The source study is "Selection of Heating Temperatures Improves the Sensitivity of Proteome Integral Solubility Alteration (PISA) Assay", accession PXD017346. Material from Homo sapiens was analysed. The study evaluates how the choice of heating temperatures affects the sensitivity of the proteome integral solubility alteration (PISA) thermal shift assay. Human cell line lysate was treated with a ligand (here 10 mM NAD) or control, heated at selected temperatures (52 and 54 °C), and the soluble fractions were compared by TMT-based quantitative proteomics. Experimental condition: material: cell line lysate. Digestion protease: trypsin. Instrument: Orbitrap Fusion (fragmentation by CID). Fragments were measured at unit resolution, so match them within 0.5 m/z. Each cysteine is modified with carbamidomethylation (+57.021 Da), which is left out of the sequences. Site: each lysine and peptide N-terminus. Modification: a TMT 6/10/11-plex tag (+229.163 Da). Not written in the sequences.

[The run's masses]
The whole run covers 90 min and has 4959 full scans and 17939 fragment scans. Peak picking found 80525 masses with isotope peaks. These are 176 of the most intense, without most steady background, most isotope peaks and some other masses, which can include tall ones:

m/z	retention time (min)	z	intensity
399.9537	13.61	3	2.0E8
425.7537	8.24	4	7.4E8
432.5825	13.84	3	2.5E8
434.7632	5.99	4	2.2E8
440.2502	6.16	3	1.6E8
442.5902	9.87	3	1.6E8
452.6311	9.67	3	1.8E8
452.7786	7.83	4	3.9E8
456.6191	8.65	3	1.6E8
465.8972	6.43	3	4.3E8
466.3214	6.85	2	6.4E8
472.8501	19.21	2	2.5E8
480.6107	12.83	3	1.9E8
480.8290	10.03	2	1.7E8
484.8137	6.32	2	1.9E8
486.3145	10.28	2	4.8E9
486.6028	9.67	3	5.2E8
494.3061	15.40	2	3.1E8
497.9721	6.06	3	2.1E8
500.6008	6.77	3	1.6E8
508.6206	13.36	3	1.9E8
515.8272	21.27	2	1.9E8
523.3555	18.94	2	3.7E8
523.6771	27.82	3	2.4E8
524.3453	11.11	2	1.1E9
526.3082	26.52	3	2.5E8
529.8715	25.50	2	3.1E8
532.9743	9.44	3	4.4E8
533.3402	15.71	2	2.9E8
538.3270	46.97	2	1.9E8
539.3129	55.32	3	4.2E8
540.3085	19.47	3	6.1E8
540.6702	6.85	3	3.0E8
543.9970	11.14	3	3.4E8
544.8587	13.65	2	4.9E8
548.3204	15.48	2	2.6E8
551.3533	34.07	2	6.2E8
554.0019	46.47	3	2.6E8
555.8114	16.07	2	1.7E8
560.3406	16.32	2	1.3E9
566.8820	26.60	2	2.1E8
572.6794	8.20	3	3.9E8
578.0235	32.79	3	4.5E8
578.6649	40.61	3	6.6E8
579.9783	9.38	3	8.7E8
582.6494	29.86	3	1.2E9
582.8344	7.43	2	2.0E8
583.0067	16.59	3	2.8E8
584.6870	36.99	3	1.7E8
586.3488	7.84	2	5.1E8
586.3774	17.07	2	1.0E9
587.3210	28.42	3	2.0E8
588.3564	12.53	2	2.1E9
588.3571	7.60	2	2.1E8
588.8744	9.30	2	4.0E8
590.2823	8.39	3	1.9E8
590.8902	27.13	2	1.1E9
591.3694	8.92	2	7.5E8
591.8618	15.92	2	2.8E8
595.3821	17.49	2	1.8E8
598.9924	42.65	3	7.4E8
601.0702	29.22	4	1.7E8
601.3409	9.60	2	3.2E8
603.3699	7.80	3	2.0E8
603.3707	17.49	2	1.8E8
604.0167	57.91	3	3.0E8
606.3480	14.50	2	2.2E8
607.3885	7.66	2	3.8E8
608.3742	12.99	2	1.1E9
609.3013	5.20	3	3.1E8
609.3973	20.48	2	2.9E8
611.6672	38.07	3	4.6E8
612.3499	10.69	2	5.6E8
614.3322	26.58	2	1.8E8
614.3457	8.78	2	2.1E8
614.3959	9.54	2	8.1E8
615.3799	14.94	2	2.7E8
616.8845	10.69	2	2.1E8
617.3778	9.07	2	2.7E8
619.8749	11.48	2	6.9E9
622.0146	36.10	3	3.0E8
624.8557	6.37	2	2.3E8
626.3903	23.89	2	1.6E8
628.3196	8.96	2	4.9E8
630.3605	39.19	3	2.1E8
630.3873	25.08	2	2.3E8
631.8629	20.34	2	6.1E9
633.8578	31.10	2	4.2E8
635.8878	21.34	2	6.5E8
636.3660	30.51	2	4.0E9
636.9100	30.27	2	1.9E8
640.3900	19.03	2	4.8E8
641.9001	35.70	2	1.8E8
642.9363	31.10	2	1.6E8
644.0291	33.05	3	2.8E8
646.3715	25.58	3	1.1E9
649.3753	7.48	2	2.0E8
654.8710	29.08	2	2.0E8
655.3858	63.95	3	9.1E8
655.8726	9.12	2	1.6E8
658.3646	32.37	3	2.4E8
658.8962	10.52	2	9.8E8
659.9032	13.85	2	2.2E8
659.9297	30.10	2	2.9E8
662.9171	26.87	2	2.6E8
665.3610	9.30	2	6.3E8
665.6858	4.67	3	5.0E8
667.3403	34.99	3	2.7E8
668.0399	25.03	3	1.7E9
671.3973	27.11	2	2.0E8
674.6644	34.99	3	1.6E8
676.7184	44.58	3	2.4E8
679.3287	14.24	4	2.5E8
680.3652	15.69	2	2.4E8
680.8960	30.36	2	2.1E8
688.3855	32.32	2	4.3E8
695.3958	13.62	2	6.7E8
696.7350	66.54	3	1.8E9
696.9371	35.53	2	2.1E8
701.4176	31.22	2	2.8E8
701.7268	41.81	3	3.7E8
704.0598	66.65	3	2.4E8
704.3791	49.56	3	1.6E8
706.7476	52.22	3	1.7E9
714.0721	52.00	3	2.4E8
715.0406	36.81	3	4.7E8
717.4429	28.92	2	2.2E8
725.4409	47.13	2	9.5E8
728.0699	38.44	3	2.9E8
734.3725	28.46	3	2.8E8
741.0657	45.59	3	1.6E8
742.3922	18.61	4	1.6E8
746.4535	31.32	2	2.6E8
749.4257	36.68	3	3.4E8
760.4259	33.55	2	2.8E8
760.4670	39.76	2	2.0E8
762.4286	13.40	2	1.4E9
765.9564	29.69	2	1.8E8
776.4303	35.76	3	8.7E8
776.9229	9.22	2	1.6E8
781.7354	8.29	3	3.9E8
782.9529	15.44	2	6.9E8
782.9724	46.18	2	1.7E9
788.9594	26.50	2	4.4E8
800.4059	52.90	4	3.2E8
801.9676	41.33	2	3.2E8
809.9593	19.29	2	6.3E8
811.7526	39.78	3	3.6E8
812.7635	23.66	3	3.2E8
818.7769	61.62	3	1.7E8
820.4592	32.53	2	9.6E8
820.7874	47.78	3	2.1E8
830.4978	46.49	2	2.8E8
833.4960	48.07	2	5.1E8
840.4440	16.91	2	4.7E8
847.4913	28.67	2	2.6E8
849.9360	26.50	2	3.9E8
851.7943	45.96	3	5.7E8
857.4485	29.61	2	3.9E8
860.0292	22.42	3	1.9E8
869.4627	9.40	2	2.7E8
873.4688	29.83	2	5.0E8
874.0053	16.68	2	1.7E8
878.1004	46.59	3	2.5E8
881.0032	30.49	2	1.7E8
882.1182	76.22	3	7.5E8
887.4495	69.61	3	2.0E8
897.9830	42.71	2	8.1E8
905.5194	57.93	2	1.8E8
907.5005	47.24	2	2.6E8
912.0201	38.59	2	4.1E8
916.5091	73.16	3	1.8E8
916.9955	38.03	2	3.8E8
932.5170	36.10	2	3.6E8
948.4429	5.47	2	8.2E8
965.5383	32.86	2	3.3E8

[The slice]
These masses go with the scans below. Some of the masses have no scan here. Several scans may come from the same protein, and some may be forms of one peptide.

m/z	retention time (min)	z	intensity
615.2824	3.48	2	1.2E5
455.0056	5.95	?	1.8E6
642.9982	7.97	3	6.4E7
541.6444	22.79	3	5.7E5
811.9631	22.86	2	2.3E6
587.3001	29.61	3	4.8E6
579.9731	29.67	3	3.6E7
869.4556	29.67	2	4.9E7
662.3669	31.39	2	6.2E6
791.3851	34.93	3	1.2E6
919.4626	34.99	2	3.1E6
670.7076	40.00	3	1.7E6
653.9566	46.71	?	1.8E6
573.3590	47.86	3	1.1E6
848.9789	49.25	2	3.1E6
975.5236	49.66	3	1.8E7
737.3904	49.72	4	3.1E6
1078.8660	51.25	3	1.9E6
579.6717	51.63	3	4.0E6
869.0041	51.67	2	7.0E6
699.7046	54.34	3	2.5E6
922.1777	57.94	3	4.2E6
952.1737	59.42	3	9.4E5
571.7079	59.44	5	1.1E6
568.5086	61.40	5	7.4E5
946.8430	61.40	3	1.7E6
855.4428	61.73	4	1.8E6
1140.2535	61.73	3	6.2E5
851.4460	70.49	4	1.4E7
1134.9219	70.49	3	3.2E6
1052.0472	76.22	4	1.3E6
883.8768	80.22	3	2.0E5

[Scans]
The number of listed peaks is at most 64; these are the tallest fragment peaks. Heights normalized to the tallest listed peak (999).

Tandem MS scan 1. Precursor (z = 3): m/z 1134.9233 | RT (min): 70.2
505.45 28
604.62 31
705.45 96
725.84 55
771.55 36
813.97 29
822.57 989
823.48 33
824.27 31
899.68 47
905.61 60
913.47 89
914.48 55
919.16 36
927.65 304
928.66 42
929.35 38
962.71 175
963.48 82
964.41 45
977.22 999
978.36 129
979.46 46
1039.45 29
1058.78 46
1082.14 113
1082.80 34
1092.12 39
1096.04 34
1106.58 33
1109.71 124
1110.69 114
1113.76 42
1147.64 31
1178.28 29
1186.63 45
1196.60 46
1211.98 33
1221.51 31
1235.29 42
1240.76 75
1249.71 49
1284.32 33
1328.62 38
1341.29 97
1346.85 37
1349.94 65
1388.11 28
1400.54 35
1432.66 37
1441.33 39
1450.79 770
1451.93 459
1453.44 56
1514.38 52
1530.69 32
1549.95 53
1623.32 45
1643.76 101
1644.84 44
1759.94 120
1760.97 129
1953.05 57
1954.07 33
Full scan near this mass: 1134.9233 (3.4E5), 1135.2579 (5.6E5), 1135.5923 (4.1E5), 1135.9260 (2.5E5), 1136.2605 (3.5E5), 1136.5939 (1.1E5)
Explained peaks:
505.45 y2 +EK
705.45 y4 +TV
905.61 y6 +SL
962.71 y7 +G
1109.71 y8 +F
1240.76 y9 +M
1450.79 y11 +PL
1549.95 y12 +V
1759.94 y14 +PL
771.55 b5
899.68 b6 +Q
1196.60 b8 +CH
1643.76 b12
822.57 b12++
927.65 b14++ +PL
1953.05 b15 +V
977.22 b15++
1082.14 b17++ +PL
1147.64 b18++ +M
1249.71 b20++ +FG
1349.94 b22++ +SL
1514.38 b25++ +TVE
1284.32 b21-H2O++
1451.93 y11 13C
1644.84 b12 13C
1760.97 y14 13C
1954.07 b15 13C
Likeliest peptide: DISILQCHGDCDPLVPLMFGSLTVEK (99%)

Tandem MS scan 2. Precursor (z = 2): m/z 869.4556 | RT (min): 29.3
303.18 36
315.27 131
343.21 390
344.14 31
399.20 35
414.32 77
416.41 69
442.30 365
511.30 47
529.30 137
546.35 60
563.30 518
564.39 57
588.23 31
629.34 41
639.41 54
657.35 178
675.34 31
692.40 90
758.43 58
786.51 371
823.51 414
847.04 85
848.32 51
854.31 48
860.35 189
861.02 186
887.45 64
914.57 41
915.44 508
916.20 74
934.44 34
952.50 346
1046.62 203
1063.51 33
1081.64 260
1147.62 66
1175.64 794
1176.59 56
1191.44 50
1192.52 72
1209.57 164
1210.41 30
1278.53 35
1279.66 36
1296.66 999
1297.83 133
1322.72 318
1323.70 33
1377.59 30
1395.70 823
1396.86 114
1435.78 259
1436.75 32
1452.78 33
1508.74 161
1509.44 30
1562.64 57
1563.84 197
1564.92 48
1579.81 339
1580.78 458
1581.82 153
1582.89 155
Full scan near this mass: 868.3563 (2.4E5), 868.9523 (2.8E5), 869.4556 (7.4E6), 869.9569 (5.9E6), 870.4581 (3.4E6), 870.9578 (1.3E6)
Explained peaks:
303.18 y2 +QR
416.41 y3 +I
563.30 y4 +F
692.40 y5 +E
823.51 y6 +M
952.50 y7 +E
1081.64 y8 +E
1209.57 y9 +Q
1296.66 y10 +S
1395.70 y11 +V
343.21 b1 +L
442.30 b2 +V
529.30 b3 +S
657.35 b4 +Q
786.51 b5 +E
915.44 b6 +E
1046.62 b7 +M
1175.64 b8 +E
1322.72 b9 +F
1435.78 b10 +I
1563.84 b11 +Q
399.20 y3-NH3
546.35 y4-NH3
675.34 y5-NH3
934.44 y7-H2O
1063.51 y8-H2O
1192.52 y9-NH3
1278.53 y10-H2O
1279.66 y10-NH3
1377.59 y11-H2O
511.30 b3-H2O
639.41 b4-H2O
315.27 a1
414.32 a2
758.43 a5
887.45 a6
1147.62 a8
860.35 precursor-H2O++
564.39 y4 13C
1176.59 b8 13C
1210.41 y9 13C
1297.83 y10 13C
1323.70 b9 13C
1396.86 y11 13C
1436.75 b10 13C
1564.92 b11 13C
Likeliest peptide: LVSQEEMEFIQR (99%)

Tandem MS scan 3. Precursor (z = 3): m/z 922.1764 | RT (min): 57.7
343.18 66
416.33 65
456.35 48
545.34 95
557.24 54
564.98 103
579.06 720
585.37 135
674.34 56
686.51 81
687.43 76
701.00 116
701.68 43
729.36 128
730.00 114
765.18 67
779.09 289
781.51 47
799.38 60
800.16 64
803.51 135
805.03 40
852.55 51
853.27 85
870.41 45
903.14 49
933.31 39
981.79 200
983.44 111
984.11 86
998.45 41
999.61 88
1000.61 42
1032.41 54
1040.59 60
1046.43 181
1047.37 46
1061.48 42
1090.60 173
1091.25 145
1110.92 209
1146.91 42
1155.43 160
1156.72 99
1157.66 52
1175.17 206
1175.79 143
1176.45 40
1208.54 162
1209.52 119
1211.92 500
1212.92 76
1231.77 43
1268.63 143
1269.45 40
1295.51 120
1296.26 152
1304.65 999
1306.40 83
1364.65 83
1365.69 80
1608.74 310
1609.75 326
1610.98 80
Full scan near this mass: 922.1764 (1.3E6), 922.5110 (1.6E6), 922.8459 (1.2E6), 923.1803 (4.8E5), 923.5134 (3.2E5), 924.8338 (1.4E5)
Explained peaks:
416.33 y3 +LQR
545.34 y4 +E
674.34 y5 +E
803.51 y6 +E
1061.48 y8 +EE
1208.54 y9 +F
1364.65 y11 +GV
1608.74 y13 +PF
805.03 y13++
983.44 y14++ +K
1090.60 y16++ +TL
1155.43 y17++ +E
1211.92 y18++ +I
343.18 b1 +L
456.35 b2 +I
585.37 b3 +E
686.51 b4 +T
799.38 b5 +L
1156.72 b6 +K
579.06 b6++
701.00 b8++ +PF
729.36 b9++ +G
779.09 b10++ +V
852.55 b11++ +F
981.79 b13++ +EE
1046.43 b14++ +E
1110.92 b15++ +E
1175.17 b16++ +E
1231.77 b17++ +L
1295.51 b18++ +Q
781.51 b5-H2O
557.24 a3
1157.66 b6 13C
1209.52 y9 13C
1365.69 y11 13C
1609.75 y13 13C
Likeliest peptide: LIETLKPFGVFEEEEELQR (99%)

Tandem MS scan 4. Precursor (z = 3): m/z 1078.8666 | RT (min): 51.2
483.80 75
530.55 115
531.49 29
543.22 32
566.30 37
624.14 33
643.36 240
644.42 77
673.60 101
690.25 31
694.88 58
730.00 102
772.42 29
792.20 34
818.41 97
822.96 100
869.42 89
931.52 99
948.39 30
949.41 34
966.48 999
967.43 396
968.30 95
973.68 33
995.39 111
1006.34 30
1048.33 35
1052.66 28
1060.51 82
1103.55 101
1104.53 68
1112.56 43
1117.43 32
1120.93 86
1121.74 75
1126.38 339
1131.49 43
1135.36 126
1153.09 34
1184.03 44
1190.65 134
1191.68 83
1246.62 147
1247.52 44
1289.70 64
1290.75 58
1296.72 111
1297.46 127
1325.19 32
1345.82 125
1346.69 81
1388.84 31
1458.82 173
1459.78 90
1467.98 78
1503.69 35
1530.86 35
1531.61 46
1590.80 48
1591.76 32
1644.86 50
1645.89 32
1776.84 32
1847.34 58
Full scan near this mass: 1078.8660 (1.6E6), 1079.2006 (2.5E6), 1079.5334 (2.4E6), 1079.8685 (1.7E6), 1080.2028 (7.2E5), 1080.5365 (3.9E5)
Explained peaks:
643.36 y5
772.42 y6 +E
869.42 y7 +P
966.48 y8 +P
483.80 y8++
1103.55 y9 +H
1190.65 y10 +S
1289.70 y11 +V
1388.84 y12 +V
694.88 y12++
1503.69 y13 +D
1590.80 y14 +S
1776.84 y15 +W
995.39 y17++ +VL
1052.66 y18++ +D
1467.98 y25++
690.25 b4
818.41 b5 +Q
931.52 b6 +L
1060.51 b7 +E
1131.49 b8 +A
1246.62 b9 +D
1345.82 b10 +V
673.60 b10++
730.00 b11++ +L
1644.86 b12 +W
822.96 b12++
973.68 b15++ +SDV
1135.36 b18++ +VSH
1296.72 b21++ +PPE
1325.19 b22++ +G
1530.86 b25++ +PWQ
948.39 y8-H2O
949.41 y8-NH3
1126.38 b18-H2O++
1458.82 b11 or y25-H2O++
644.42 y5 13C
967.43 y8 13C
1104.53 y9 13C
1191.68 y10 13C
1247.52 b9 13C
1290.75 y11 13C
1346.69 b10 13C
1591.76 y14 13C
1645.89 b12 13C
Likeliest peptide: ATQCQLEADVLWSDVVSHPPEGPWQR (99%)

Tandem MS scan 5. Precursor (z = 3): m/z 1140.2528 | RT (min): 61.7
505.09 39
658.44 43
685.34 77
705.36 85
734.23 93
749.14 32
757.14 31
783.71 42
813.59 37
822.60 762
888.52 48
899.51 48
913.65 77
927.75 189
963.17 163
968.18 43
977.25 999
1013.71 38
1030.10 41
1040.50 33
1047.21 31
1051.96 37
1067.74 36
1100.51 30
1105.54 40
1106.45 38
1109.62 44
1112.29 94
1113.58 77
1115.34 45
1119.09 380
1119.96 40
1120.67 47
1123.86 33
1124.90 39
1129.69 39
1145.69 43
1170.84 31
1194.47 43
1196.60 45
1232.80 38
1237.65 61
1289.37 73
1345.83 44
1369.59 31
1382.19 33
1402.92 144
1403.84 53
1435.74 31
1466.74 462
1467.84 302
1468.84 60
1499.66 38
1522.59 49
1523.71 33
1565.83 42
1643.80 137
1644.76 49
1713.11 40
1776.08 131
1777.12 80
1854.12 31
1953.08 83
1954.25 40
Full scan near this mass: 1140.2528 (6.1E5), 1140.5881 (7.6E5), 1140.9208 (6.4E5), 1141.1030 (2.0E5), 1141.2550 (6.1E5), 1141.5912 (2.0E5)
Relative to scan 1, the neutral mass is about 15.99 Da heavier. The peaks in common include that scan's b8, b12, b12++, b14++, b15, b15++, y4 and y8. Shifted by that mass: scan 1's y11 to 1466.74, y12 to 1565.83, y14 to 1776.08.
Explained peaks:
705.36 y4
1109.62 y8
1369.59 y10 +LM[Oxidation]
1466.74 y11 +P
734.23 y11++
1565.83 y12 +V
783.71 y12++
1776.08 y14 +PL
1112.29 y18++
658.44 b4
899.51 b6 +LQ
1196.60 b8 +CH
1643.80 b12
822.60 b12++
927.75 b14++ +PL
1953.08 b15 +V
977.25 b15++
1467.84 y11 13C
1644.76 b12 13C
1777.12 y14 13C
1954.25 b15 13C
Likeliest peptide: DISILQCHGDCDPLVPLM[Oxidation]FGSLTVEK (90%)

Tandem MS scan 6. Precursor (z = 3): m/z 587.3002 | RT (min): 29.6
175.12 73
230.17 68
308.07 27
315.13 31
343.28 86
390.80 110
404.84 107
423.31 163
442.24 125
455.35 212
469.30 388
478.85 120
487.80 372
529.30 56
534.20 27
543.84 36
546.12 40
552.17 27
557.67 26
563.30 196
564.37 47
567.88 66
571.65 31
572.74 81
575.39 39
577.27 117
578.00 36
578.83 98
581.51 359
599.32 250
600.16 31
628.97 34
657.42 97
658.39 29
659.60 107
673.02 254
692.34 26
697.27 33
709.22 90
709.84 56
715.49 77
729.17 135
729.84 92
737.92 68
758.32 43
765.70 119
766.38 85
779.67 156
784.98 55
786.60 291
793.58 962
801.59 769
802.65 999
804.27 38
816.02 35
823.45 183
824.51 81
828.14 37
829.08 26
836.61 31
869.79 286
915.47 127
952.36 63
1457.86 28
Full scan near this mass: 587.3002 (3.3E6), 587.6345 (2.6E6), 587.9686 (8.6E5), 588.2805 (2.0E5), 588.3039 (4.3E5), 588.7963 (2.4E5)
Compared with scan 2, this peptide measures about 21.98 Da heavier. Recurring here: scan 2's b1, b2, b3, b4, b5, y4, y5 and y6. Shifted by that mass: that scan's b10 to 1457.86.
Explained peaks:
175.12 y1 +R
563.30 y4 +FIQ
692.34 y5 +E
823.45 y6 +M
487.80 y7++ +E[Cation:Na]
552.17 y8++ +E
659.60 y10++ +SQ
709.22 y11++ +V
343.28 b1 +L
442.24 b2 +V
529.30 b3 +S
657.42 b4 +Q
786.60 b5 +E
469.30 b6++ +E[Cation:Na]
599.32 b8++ +ME
673.02 b9++ +F
1457.86 b10 +I
729.17 b10++
793.58 b11++ +Q
478.85 y7-H2O++
315.13 a1
581.51 precursor-H2O+++
564.37 y4 13C
658.39 b4 13C
824.51 y6 13C
Likeliest peptide: LVSQEEMEFIQR plus a sodium ion in place of a proton (+21.982 Da), site not determined (90%)

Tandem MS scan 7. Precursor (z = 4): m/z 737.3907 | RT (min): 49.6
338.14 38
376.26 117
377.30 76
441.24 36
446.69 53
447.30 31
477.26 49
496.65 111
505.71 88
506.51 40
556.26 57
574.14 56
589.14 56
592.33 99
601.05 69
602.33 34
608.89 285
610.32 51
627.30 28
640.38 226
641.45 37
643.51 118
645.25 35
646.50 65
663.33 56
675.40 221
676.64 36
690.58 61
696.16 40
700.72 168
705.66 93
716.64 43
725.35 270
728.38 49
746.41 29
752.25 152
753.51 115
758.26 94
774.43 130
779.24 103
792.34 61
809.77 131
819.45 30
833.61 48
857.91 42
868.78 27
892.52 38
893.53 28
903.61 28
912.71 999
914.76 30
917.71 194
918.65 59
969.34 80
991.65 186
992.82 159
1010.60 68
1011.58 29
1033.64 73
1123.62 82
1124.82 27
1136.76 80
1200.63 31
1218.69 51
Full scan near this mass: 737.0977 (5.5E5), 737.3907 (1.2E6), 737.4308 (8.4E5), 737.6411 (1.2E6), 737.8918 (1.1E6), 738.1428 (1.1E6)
Explained peaks: no assignments
Likeliest peptide: not identified

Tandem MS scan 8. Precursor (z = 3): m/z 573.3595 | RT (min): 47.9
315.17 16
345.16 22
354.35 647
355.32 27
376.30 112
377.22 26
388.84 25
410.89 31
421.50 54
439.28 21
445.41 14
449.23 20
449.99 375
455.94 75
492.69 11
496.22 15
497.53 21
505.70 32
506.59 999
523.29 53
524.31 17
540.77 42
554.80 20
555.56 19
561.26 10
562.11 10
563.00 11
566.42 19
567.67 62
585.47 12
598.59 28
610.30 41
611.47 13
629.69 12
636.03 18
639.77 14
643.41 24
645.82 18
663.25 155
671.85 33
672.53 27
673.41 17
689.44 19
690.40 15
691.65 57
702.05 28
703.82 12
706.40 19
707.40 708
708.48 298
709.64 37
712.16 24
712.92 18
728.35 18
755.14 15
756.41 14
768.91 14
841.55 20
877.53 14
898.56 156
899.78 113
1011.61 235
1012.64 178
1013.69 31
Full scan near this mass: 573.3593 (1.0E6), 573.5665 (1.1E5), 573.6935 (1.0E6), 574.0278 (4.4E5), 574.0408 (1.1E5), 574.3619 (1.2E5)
Explained peaks:
376.30 y1 +K
523.29 y2 +F
610.30 y3 +S
707.40 y4 +P
354.35 y4++
410.89 y5++ +L
439.28 y6++ +G
841.55 b7
898.56 b8 +G
449.99 b8++
1011.61 b9 +L
506.59 b9++
554.80 b10++ +P
598.59 b11++ +S
671.85 b12++ +F
643.41 a5
663.25 b12-H2O++ or b12-NH3++
377.22 y1 13C
524.31 y2 13C
611.47 y3 13C
708.48 y4 13C
1012.64 b9 13C
Likeliest peptide: ATIGVGLGLPSFK (99%)

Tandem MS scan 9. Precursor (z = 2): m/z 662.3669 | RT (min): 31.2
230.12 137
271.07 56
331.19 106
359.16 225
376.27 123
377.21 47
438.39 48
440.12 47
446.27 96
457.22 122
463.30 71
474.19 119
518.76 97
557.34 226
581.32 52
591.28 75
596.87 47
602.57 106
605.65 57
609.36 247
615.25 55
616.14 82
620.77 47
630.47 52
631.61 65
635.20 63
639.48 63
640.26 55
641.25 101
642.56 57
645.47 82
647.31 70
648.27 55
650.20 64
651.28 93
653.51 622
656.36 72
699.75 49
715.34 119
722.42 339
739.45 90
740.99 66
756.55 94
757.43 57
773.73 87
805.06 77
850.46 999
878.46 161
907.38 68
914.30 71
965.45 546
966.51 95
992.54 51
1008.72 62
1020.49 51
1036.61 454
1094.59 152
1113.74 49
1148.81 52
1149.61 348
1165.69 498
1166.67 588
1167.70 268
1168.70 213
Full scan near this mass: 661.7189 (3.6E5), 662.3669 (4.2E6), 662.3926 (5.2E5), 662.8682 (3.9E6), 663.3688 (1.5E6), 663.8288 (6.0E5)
Explained peaks:
474.19 y3 +WLR
602.57 y4 +Q
715.34 y5 +L
878.46 y6 +Y
965.45 y7 +S
359.16 b1 +E
446.27 b2 +S
609.36 b3 +Y
722.42 b4 +L
850.46 b5 +Q
1036.61 b6 +W
1149.61 b7 +L
457.22 y3-NH3
591.28 b3-H2O
331.19 a1
581.32 a3
653.51 precursor-H2O++
966.51 y7 13C
Likeliest peptide: ESYLQWLR (99%)

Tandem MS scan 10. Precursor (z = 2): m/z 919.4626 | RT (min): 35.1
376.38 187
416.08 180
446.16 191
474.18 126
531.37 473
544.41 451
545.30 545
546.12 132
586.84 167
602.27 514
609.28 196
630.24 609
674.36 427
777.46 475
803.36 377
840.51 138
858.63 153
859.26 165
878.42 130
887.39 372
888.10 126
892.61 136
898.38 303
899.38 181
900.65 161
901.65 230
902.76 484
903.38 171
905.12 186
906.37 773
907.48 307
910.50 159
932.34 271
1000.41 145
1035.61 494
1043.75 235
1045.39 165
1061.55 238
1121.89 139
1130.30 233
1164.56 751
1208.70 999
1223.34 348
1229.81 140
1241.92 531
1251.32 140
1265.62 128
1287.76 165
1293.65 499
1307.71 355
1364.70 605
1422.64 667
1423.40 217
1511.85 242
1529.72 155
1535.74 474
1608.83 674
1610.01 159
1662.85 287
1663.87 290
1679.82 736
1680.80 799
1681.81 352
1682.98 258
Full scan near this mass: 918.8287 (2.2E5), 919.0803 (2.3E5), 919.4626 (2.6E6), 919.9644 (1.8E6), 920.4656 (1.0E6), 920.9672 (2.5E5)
Relative to scan 3, the neutral mass is about 926.60 Da lighter. Recurring here: that scan's y4, y5, y6, y8, y9 and y11.
Explained peaks:
545.30 y4
674.36 y5 +E
803.36 y6 +E
932.34 y7 +E
1061.55 y8 +E
1208.70 y9 +F
1307.71 y10 +V
1364.70 y11 +G
1511.85 y12 +F
474.18 b2 +PF
531.37 b3 +G
777.46 b5 +VF
906.37 b6 +E
1035.61 b7 +E
1164.56 b8 +E
1293.65 b9 +E
1422.64 b10 +E
1535.74 b11 +L
446.16 a2
1265.62 a9
910.50 precursor-H2O++
546.12 y4 13C
907.48 b6 13C
Likeliest peptide: PFGVFEEEEELQR (99%)

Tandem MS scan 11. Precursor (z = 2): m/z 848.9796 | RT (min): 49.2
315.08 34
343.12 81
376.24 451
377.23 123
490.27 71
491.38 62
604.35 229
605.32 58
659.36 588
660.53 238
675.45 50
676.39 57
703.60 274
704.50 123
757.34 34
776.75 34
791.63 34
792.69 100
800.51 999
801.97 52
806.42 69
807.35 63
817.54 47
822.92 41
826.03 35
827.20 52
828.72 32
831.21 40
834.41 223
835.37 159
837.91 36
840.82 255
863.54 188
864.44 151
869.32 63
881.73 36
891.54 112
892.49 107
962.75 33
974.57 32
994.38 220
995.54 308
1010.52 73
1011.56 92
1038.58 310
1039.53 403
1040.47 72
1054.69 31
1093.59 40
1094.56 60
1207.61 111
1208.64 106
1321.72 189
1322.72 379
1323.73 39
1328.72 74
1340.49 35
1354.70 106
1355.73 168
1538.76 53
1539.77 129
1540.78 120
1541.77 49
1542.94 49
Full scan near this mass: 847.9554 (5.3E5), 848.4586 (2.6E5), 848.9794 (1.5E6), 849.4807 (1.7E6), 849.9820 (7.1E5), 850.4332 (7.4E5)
Explained peaks:
376.24 y1 +K
659.36 y4 +PAD
863.54 y6 +GF
994.38 y7 +M
1093.59 y8 +V
1207.61 y9 +N
1354.70 y10 +F
343.12 b1 +I
490.27 b2 +F
604.35 b3 +N
703.60 b4 +V
834.41 b5 +M
891.54 b6 +G
1038.58 b7 +F
1321.72 b10 +PAD
817.54 b5-NH3
675.45 a4
1010.52 a7
377.23 y1 13C
605.32 b3 13C
660.53 y4 13C
704.50 b4 13C
1208.64 y9 13C
Likeliest peptide: IFNVMGFPADK (99%)

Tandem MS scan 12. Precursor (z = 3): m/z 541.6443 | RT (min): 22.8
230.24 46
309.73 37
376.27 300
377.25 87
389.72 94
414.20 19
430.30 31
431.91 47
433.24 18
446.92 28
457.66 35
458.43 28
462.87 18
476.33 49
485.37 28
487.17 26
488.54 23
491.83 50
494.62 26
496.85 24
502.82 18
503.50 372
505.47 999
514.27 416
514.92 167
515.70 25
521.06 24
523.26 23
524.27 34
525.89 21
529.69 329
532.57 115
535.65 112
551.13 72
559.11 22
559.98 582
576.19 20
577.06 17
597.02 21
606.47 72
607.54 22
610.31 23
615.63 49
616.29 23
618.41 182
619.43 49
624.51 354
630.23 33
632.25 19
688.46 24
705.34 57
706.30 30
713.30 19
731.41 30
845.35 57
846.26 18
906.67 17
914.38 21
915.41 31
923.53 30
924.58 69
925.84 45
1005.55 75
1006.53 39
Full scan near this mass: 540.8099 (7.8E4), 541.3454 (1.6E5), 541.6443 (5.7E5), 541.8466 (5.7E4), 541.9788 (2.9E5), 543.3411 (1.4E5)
Explained peaks:
376.27 y1 +K
505.47 y2 +E
618.41 y3 +I
309.73 y3++
389.72 y4++ +C
446.92 y5++ +N
430.30 b2 +LS
731.41 b5 +LST
1005.55 b7 +NC
503.50 b7++
559.98 b8++ +I
624.51 b9++ +E
532.57 y7-NH3++
535.65 precursor-H2O+++
377.25 y1 13C
619.43 y3 13C
1006.53 b7 13C
Likeliest peptide: LSLSTNCIEK (99%)

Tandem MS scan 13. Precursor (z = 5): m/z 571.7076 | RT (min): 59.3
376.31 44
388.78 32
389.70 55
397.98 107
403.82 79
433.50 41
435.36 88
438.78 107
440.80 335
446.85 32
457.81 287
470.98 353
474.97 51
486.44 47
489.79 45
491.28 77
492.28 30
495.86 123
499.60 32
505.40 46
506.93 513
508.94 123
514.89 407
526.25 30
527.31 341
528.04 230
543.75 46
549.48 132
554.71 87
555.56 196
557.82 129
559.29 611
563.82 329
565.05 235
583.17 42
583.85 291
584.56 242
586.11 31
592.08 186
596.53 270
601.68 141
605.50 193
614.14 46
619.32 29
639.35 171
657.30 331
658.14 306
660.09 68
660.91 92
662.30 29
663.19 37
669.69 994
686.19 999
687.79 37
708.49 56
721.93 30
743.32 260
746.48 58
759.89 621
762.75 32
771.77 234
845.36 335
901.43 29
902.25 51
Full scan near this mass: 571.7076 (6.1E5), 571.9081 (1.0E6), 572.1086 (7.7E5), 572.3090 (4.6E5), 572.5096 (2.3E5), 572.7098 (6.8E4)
Explained peaks:
376.31 y1 +K
491.28 y2 +D
619.32 y3 +Q
435.36 y5++ +HL
470.98 y6++ +A
527.31 y7++ +I
583.85 y8++ +L
686.19 y10++ +GM[Oxidation]
457.81 y10+++
759.89 y11++ +F
506.93 y11+++
549.48 y12+++ +Q
554.71 b8++
605.50 b9++ +T
669.69 b10++ +Q
743.32 b11++ +F
771.77 b12++ +G
845.36 b13++ +M[Oxidation]
901.43 b14++ +L
492.28 y2 13C
Likeliest peptide: LNHVGDWGTQFGM[Oxidation]LIAHLQDK (99%)

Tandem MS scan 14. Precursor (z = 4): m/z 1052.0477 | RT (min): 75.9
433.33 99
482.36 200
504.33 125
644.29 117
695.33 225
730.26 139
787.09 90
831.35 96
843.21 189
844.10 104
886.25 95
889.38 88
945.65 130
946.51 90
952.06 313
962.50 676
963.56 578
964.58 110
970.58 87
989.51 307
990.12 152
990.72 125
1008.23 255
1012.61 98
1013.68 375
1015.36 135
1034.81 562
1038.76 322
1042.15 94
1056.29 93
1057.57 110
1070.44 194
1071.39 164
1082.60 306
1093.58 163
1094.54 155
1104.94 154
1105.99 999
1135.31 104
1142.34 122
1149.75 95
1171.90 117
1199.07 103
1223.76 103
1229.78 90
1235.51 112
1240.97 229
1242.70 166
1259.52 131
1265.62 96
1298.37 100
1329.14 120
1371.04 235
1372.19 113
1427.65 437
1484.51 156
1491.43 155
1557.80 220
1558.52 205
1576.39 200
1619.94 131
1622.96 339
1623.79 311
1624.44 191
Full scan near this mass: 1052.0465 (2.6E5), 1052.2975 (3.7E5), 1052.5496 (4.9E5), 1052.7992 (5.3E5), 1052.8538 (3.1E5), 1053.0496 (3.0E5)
Explained peaks:
695.33 y4
433.33 y6++ +GL
962.50 y7 +P
1093.58 y8 +M
1298.37 y22++
831.35 b5
1104.94 b18++
1199.07 b20++ +ST
990.12 y17-H2O++
Likeliest peptide: TSWNIPQPGEGDVREEALSTGGLDLIFMPGLGFDK (90%)

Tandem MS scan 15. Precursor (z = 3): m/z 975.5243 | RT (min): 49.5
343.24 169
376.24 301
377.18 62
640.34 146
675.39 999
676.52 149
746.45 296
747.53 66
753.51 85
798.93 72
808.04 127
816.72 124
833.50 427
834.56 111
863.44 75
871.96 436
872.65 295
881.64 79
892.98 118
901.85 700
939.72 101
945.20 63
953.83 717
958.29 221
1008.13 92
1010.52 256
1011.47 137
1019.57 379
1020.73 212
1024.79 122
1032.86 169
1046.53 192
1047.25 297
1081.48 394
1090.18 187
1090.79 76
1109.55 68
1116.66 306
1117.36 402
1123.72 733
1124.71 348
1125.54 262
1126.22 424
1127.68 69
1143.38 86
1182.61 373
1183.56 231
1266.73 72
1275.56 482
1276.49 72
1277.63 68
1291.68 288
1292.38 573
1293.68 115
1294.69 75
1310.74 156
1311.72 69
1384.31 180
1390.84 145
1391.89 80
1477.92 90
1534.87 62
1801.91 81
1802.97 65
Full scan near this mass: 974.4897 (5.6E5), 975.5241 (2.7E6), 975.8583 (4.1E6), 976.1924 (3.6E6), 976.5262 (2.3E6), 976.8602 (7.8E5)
Explained peaks:
376.24 y1 +K
675.39 y4 +PSD
746.45 y5 +A
833.50 y6 +S
1019.57 y7 +W
1182.61 y8 +Y
1310.74 y9 +Q
1534.87 y11 +SH
1801.91 y14 +PGL
901.85 y14++
958.29 y15++ +L
1143.38 y18++ +LQE
1291.68 y21++ +PAE
343.24 b1 +L
640.34 b4 +PAE
753.51 b5 +L
881.64 b6 +Q
1010.52 b7 +E
1123.72 b8 +L
1390.84 b11 +PGL
1477.92 b12 +S
808.04 b13++ +H
871.96 b14++ +Q
953.83 b15++ +Y
1046.53 b16++ +W
1090.18 b17++ +S
1275.56 b21++
1293.68 y9-NH3
798.93 b13-H2O++
1116.66 b18-H2O++
377.18 y1 13C
676.52 y4 13C
747.53 y5 13C
834.56 y6 13C
1011.47 b7 13C
1020.73 y7 13C
1124.71 b8 13C
1183.56 y8 13C
1294.69 y9-NH3 13C
1311.72 y9 13C
1391.89 b11 13C
1802.97 y14 13C
Likeliest peptide: LPAELQELPGLSHQYWSAPSDK (99%)

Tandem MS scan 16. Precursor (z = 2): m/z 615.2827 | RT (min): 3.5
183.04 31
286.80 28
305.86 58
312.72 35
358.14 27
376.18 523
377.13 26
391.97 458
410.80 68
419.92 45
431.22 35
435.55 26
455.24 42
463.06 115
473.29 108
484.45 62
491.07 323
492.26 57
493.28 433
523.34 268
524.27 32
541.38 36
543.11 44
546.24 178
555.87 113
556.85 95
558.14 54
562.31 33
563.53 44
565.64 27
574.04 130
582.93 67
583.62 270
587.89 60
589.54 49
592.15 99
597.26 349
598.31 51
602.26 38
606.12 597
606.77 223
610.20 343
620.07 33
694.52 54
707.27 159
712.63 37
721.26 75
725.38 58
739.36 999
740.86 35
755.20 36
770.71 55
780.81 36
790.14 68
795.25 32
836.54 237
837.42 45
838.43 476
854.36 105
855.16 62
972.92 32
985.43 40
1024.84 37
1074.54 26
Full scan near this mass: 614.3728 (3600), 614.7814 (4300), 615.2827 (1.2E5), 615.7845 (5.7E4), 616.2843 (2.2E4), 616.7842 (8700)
Explained peaks: no assignments
Likeliest peptide: not identified

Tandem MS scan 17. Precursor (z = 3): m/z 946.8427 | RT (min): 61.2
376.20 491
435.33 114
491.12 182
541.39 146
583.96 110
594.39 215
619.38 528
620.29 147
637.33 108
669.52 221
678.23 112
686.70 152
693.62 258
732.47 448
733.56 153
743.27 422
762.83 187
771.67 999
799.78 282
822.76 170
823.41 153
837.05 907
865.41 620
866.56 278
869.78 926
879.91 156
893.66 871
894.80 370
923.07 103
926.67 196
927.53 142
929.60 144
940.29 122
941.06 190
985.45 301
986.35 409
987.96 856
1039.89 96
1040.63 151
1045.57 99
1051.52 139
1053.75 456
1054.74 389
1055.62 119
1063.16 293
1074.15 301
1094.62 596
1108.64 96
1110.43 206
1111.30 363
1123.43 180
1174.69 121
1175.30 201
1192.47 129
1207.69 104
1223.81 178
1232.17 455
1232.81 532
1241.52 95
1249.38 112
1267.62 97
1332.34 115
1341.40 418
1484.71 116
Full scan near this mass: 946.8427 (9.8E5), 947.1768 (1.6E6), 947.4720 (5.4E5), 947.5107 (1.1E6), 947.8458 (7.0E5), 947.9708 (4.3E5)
Against scan 13, the neutral mass is about 16.00 Da lighter. The peaks in common include scan 13's b10++, b11++, b12++, y1, y2, y3, y5++ and y8++. Moved by the same mass, divided by the ion's charge: that scan's b13++ to 837.05, b14++ to 893.66, y10++ to 678.23.
Explained peaks:
376.20 y1 +K
491.12 y2 +D
619.38 y3 +Q
732.47 y4 +L
869.78 y5 +H
435.33 y5++
1053.75 y7 +IA
583.96 y8++ +L
678.23 y10++ +GM
987.96 y15++
1123.43 y18++ +VGD
594.39 b3 +LNH
693.62 b4 +V
865.41 b6 +GD
1051.52 b7 +W
1108.64 b8 +G
669.52 b10++ +TQ
1484.71 b11 +F
743.27 b11++
771.67 b12++ +G
837.05 b13++ +M
893.66 b14++ +L
985.45 b16++ +IA
1110.43 b18++ +HL
1174.69 b19++ +Q
1232.17 b20++ +D
620.29 y3 13C
733.56 y4 13C
866.56 b6 13C
1054.74 y7 13C
Likeliest peptide: LNHVGDWGTQFGMLIAHLQDK (99%)

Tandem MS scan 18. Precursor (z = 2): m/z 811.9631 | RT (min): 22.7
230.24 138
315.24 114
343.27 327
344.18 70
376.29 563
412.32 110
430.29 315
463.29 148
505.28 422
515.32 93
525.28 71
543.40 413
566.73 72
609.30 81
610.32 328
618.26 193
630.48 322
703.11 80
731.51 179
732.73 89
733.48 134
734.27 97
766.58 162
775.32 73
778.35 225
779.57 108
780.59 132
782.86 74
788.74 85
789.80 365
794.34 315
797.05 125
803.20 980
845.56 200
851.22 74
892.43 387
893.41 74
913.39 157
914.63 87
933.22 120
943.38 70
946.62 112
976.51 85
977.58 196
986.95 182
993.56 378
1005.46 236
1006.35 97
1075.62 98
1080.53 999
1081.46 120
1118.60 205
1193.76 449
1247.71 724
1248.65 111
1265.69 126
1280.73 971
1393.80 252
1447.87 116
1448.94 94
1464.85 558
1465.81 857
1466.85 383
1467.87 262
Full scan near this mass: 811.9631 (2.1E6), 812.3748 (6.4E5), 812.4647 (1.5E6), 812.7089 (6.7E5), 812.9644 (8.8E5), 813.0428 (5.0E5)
Same neutral mass as scan 12, in a different charge state and at about the same time. Recurring here: that scan's b2, b5, b7, y1 and y2.
Explained peaks:
376.29 y1 +K
505.28 y2 +E
778.35 y4 +CI
892.43 y5 +N
993.56 y6 +T
1080.53 y7 +S
1193.76 y8 +L
1280.73 y9 +S
343.27 b1 +L
430.29 b2 +S
543.40 b3 +L
630.48 b4 +S
731.51 b5 +T
845.56 b6 +N
1005.46 b7 +C
1118.60 b8 +I
1247.71 b9 +E
976.51 y6-NH3
412.32 b2-H2O
525.28 b3-H2O
315.24 a1
515.32 a3
977.58 a7
803.20 precursor-H2O++
893.41 y5 13C
1006.35 b7 13C
1081.46 y7 13C
1248.65 b9 13C
Likeliest peptide: LSLSTNCIEK (99%)

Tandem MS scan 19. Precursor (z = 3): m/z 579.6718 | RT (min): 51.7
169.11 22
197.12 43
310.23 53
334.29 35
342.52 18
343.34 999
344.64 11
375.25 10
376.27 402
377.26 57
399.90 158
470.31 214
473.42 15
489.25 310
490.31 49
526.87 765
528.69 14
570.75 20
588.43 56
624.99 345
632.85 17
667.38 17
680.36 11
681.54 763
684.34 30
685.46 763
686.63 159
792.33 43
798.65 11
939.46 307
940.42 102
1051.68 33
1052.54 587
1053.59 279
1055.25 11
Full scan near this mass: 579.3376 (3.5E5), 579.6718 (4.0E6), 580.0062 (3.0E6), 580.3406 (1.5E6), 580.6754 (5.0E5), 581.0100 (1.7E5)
Explained peaks:
376.27 y1 +K
489.25 y2 +L
588.43 y3 +V
685.46 y4 +P
343.34 y4++
798.65 y5 +L
399.90 y5++
792.33 b5
939.46 b6 +F
470.31 b6++
1052.54 b7 +L
526.87 b7++
624.99 b9++ +PV
681.54 b10++ +L
377.26 y1 13C
490.31 y2 13C
686.63 y4 13C
940.42 b6 13C
1053.59 b7 13C
Likeliest peptide: NFDDAFLPVLK (99%)

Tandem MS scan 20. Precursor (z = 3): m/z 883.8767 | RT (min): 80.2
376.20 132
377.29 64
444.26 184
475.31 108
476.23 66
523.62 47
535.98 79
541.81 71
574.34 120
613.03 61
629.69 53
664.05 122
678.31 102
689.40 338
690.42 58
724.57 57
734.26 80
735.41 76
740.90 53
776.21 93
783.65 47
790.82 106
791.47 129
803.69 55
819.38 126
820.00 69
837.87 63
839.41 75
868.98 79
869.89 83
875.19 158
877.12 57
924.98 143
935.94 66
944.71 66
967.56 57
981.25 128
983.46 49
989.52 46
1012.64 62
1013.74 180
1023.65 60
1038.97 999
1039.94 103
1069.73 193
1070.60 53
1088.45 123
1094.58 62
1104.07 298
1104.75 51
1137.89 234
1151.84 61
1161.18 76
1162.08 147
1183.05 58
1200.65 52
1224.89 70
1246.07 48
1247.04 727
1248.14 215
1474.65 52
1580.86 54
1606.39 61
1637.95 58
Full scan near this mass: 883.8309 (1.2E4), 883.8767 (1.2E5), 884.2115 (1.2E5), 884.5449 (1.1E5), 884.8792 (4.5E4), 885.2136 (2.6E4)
Explained peaks:
376.20 y1 +K
475.31 y2 +V
574.34 y3 +V
689.40 y4 +D
1012.64 y7 +PLL
1069.73 y8 +G
1023.65 y17++
1104.07 y18++ +C
1161.18 y19++ +D
444.26 b2 +VD
776.21 b5 +CTA
678.31 b10++
734.26 b11++ +I
1580.86 b12 +L
791.47 b12++
1637.95 b13 +G
819.38 b13++
924.98 b15++ +PL
981.25 b16++ +L
1038.97 b17++ +D
1088.45 b18++ +V
1137.89 b19++ +V
690.42 y4 13C
1070.60 y8 13C
Likeliest peptide: VDCTALRPVLILGPLLDVVK (99%)

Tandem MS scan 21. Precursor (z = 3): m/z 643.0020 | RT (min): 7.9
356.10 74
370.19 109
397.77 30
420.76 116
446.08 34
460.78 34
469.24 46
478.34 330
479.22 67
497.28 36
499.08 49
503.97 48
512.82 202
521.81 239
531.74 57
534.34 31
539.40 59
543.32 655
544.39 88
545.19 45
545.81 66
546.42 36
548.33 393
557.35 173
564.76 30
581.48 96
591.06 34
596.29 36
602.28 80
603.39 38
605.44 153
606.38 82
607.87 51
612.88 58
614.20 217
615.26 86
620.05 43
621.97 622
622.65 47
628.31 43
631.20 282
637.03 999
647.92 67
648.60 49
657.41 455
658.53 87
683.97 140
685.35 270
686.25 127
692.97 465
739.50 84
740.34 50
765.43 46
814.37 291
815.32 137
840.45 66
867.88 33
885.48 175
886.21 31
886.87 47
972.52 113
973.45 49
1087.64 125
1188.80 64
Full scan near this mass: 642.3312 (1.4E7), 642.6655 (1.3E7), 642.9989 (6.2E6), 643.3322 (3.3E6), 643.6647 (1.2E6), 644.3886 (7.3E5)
Explained peaks:
543.32 y5
614.20 y6 +A
685.35 y7 +A
814.37 y8 +E
885.48 y9 +A
972.52 y10 +S
1087.64 y11 +D
602.28 b4
739.50 b5 +H
370.19 b5++
840.45 b6 +T
420.76 b6++
478.34 b7++ +D
521.81 b8++ +S
557.35 b9++ +A
621.97 b10++ +E
657.41 b11++ +A
692.97 b12++ +A
596.29 y6-H2O
512.82 b8-H2O++
548.33 b9-H2O++
683.97 b12-H2O++
637.03 precursor-H2O+++
603.39 b4 13C
615.26 y6 13C
686.25 y7 13C
740.34 b5 13C
815.32 y8 13C
973.45 y10 13C
Likeliest peptide: AMIGHTDSAEAAPGTIR (99%)

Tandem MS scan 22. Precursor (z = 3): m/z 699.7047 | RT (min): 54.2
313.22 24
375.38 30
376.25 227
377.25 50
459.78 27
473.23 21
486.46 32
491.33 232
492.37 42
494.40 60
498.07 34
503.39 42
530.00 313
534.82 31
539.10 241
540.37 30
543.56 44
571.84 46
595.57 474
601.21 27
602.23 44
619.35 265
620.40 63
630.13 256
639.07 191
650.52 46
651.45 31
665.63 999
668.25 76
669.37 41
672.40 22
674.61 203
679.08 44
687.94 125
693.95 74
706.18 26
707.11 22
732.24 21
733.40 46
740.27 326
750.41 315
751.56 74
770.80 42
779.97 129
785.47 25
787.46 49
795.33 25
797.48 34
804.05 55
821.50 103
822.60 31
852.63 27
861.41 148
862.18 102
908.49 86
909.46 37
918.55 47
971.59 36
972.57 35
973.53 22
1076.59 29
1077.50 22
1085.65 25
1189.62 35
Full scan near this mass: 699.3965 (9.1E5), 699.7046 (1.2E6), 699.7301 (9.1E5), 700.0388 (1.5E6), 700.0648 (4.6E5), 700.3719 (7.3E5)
Explained peaks:
376.25 y1 +K
491.33 y2 +D
619.35 y3 +Q
750.41 y4 +M
821.50 y5 +A
908.49 y6 +S
787.46 b5
918.55 b6 +M
1076.59 b8 +SA
539.10 b8++
1189.62 b9 +L
595.57 b9++
639.07 b10++ +S
674.61 b11++ +A
740.27 b12++ +M
804.05 b13++ +Q
861.41 b14++ +D
733.40 y4-NH3
530.00 b8-H2O++
630.13 b10-H2O++
665.63 b11-H2O++
377.25 y1 13C
492.37 y2 13C
620.40 y3 13C
751.56 y4 13C
822.60 y5 13C
909.46 y6 13C
1077.50 b8 13C
Likeliest peptide: DTEVLMSALSAMQDK (99%)

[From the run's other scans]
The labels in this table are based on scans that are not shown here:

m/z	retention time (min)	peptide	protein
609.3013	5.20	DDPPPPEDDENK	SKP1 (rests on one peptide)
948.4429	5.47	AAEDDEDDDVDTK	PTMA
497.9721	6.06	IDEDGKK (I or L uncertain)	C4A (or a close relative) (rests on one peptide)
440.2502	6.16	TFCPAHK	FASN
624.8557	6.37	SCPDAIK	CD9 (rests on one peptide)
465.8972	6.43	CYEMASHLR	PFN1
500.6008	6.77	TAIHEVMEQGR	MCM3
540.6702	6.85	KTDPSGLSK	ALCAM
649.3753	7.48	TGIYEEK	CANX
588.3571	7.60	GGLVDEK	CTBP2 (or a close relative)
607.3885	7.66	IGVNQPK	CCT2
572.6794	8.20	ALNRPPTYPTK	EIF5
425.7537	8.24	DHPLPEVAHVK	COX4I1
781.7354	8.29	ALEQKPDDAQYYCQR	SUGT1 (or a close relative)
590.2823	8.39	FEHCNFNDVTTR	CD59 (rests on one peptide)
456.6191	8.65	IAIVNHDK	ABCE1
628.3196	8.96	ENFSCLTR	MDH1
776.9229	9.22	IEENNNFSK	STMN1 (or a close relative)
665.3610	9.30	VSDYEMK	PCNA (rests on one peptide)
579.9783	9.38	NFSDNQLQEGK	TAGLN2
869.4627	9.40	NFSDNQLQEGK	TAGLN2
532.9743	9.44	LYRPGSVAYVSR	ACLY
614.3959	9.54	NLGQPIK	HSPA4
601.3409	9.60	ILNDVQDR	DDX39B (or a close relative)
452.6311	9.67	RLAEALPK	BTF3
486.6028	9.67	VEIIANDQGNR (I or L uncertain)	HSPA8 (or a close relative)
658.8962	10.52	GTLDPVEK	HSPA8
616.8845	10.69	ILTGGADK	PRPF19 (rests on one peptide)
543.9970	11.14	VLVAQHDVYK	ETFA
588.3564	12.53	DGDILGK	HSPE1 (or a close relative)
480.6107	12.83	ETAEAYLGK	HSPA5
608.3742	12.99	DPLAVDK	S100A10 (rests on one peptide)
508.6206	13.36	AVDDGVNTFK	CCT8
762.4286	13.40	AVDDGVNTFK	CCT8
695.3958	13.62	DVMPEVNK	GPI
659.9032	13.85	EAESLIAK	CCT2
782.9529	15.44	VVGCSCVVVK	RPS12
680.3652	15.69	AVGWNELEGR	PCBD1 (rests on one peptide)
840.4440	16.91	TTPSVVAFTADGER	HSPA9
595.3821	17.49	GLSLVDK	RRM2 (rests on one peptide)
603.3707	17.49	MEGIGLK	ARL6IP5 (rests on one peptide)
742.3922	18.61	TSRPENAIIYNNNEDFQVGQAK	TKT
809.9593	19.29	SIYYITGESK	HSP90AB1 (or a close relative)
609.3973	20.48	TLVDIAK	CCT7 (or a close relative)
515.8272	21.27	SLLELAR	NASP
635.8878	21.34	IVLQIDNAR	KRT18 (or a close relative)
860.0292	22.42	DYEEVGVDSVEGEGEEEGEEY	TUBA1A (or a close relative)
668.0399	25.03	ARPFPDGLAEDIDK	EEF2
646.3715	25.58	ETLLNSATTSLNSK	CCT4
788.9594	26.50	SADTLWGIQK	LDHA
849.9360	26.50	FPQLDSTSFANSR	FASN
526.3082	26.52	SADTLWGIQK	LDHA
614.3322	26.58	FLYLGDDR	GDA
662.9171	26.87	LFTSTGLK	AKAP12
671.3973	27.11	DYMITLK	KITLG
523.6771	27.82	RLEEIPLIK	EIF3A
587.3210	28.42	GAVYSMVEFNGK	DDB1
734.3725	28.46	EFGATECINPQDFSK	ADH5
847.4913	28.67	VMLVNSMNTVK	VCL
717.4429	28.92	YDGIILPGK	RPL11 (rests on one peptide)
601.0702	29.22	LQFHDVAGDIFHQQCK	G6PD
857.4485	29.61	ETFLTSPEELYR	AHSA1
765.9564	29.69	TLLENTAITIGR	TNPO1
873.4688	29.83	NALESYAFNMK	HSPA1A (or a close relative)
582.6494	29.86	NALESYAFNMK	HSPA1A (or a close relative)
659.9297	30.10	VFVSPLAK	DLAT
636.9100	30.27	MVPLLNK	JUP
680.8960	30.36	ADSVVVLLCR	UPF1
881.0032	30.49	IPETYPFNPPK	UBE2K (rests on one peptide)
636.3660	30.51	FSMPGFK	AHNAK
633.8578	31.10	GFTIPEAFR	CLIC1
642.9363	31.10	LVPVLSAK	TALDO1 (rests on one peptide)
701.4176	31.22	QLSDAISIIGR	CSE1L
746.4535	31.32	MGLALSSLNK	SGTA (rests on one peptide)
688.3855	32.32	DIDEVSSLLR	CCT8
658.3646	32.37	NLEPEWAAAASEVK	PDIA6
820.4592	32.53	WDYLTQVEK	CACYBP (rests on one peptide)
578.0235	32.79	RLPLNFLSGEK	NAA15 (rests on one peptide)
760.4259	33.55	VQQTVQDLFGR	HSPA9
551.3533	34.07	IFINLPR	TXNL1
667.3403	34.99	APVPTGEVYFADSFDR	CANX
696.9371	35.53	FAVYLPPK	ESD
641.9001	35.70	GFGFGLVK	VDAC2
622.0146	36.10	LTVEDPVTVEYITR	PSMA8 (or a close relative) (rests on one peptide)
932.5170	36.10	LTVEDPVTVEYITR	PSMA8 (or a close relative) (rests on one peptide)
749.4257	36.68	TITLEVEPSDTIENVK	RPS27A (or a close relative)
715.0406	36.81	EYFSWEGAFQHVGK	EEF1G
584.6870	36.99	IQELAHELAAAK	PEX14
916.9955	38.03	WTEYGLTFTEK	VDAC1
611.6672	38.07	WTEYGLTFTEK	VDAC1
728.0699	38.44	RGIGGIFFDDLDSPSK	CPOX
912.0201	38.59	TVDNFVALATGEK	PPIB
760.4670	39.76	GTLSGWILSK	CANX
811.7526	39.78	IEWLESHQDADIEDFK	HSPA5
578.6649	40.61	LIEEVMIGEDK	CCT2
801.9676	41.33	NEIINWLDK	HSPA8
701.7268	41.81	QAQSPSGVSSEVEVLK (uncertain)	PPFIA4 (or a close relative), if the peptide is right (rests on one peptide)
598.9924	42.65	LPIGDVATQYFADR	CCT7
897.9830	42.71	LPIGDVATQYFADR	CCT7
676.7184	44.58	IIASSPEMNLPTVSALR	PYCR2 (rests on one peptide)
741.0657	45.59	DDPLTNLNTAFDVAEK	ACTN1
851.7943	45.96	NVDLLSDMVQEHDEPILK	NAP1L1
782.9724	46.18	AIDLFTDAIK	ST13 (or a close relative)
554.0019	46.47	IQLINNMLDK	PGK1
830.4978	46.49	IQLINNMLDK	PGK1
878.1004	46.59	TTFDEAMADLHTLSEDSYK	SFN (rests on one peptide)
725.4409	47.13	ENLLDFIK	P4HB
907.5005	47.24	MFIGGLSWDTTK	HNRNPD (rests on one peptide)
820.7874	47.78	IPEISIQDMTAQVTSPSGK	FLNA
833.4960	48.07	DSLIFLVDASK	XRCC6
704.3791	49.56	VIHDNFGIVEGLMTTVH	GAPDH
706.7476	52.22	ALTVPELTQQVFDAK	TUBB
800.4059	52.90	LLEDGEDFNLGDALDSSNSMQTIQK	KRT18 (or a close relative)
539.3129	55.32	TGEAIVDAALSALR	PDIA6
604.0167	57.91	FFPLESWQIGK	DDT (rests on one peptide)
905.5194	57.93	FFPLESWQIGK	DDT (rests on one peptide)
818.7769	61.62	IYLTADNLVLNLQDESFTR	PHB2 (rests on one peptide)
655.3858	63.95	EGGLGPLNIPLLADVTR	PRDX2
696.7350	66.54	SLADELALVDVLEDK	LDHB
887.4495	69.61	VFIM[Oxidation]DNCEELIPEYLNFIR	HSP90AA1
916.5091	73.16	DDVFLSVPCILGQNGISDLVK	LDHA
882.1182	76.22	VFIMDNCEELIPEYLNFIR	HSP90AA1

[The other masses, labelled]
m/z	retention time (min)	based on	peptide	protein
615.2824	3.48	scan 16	unlabelled	-
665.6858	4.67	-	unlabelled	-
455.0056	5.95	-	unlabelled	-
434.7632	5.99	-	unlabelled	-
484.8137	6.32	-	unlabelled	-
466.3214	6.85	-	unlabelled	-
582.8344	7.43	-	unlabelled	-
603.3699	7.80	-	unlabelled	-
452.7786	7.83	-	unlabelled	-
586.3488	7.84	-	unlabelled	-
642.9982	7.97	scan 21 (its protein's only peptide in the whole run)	AMIGHTDSAEAAPGTIR	NME4 (rests on one peptide)
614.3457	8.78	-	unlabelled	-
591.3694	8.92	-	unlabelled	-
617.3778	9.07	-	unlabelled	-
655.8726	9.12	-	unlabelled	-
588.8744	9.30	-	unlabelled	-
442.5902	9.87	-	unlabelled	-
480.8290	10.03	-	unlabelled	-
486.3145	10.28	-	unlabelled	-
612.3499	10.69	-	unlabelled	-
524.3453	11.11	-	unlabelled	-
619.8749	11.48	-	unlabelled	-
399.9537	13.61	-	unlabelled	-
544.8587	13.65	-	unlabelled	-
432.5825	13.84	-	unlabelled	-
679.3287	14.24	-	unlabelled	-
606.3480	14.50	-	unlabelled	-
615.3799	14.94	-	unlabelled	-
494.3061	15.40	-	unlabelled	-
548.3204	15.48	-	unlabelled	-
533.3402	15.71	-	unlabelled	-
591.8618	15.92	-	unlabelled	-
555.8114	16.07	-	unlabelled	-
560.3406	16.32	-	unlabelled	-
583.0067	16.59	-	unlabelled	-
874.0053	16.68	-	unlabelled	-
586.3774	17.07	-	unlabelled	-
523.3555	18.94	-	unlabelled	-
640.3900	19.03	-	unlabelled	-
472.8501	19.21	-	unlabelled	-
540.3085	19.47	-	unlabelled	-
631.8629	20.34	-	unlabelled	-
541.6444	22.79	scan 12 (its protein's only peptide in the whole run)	LSLSTNCIEK	DNAL1 (rests on one peptide)
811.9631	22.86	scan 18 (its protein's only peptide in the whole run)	LSLSTNCIEK	DNAL1 (rests on one peptide)
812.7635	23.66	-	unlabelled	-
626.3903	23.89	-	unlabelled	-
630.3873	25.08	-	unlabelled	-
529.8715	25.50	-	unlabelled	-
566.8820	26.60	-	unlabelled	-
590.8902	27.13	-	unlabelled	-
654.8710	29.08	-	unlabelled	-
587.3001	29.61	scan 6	LVSQEEMEFIQR + a sodium ion in place of a proton (+21.982 Da) (site open)	KGD4
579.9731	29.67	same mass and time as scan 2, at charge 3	LVSQEEMEFIQR	KGD4
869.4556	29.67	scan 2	LVSQEEMEFIQR	KGD4
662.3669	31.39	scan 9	ESYLQWLR	OTUD5
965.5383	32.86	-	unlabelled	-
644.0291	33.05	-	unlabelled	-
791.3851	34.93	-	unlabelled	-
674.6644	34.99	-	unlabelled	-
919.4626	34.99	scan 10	PFGVFEEEEELQR	PAPOLA (or a close relative)
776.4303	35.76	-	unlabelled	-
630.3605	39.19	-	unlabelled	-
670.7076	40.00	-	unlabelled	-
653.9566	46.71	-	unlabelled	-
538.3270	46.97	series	probably a PEG-type polymer or detergent, in a series with steps of C2H4O	-
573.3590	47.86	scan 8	ATIGVGLGLPSFK	OTUD5
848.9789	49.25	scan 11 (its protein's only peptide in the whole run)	IFNVMGFPADK	CDK8 (rests on one peptide)
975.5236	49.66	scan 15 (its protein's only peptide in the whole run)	LPAELQELPGLSHQYWSAPSDK	APEX1 (rests on one peptide)
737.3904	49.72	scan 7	unlabelled	-
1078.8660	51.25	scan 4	ATQCQLEADVLWSDVVSHPPEGPWQR	POLD1
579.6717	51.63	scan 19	NFDDAFLPVLK	PSME4
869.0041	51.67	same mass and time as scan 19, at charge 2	NFDDAFLPVLK	PSME4
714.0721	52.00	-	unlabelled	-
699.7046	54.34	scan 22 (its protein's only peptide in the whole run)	DTEVLMSALSAMQDK	MACO1 (rests on one peptide)
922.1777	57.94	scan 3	LIETLKPFGVFEEEEELQR	PAPOLA
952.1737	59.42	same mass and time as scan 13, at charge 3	LNHVGDWGTQFGM[Oxidation]LIAHLQDK	RARS1
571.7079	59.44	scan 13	LNHVGDWGTQFGM[Oxidation]LIAHLQDK	RARS1
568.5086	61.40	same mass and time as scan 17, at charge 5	LNHVGDWGTQFGMLIAHLQDK	RARS1
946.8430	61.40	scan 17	LNHVGDWGTQFGMLIAHLQDK	RARS1
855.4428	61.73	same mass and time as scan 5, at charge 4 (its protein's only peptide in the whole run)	DISILQCHGDCDPLVPLM[Oxidation]FGSLTVEK	LYPLA1 (rests on one peptide)
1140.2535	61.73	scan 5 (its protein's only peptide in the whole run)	DISILQCHGDCDPLVPLM[Oxidation]FGSLTVEK	LYPLA1 (rests on one peptide)
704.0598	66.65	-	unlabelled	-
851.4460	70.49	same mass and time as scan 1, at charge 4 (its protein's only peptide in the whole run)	DISILQCHGDCDPLVPLMFGSLTVEK	LYPLA1 (rests on one peptide)
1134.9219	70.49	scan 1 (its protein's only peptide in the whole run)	DISILQCHGDCDPLVPLMFGSLTVEK	LYPLA1 (rests on one peptide)
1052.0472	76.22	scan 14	TSWNIPQPGEGDVREEALSTGGLDLIFMPGLGFDK	MTHFS
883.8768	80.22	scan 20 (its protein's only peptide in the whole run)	VDCTALRPVLILGPLLDVVK	DLG5 (rests on one peptide)

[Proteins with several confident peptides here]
- Scans 3 and 10: 2 peptides of Poly(A) polymerase alpha (PAPOLA, P51003). These scans cover residues 42-60 of its 745 residues. 1 of the peptides could also come from a close relative.
- Scans 8 and 9: 2 peptides of OTU domain-containing protein 5 (OTUD5, Q96G74). These scans cover residues 344-356 and 405-412 of its 571 residues.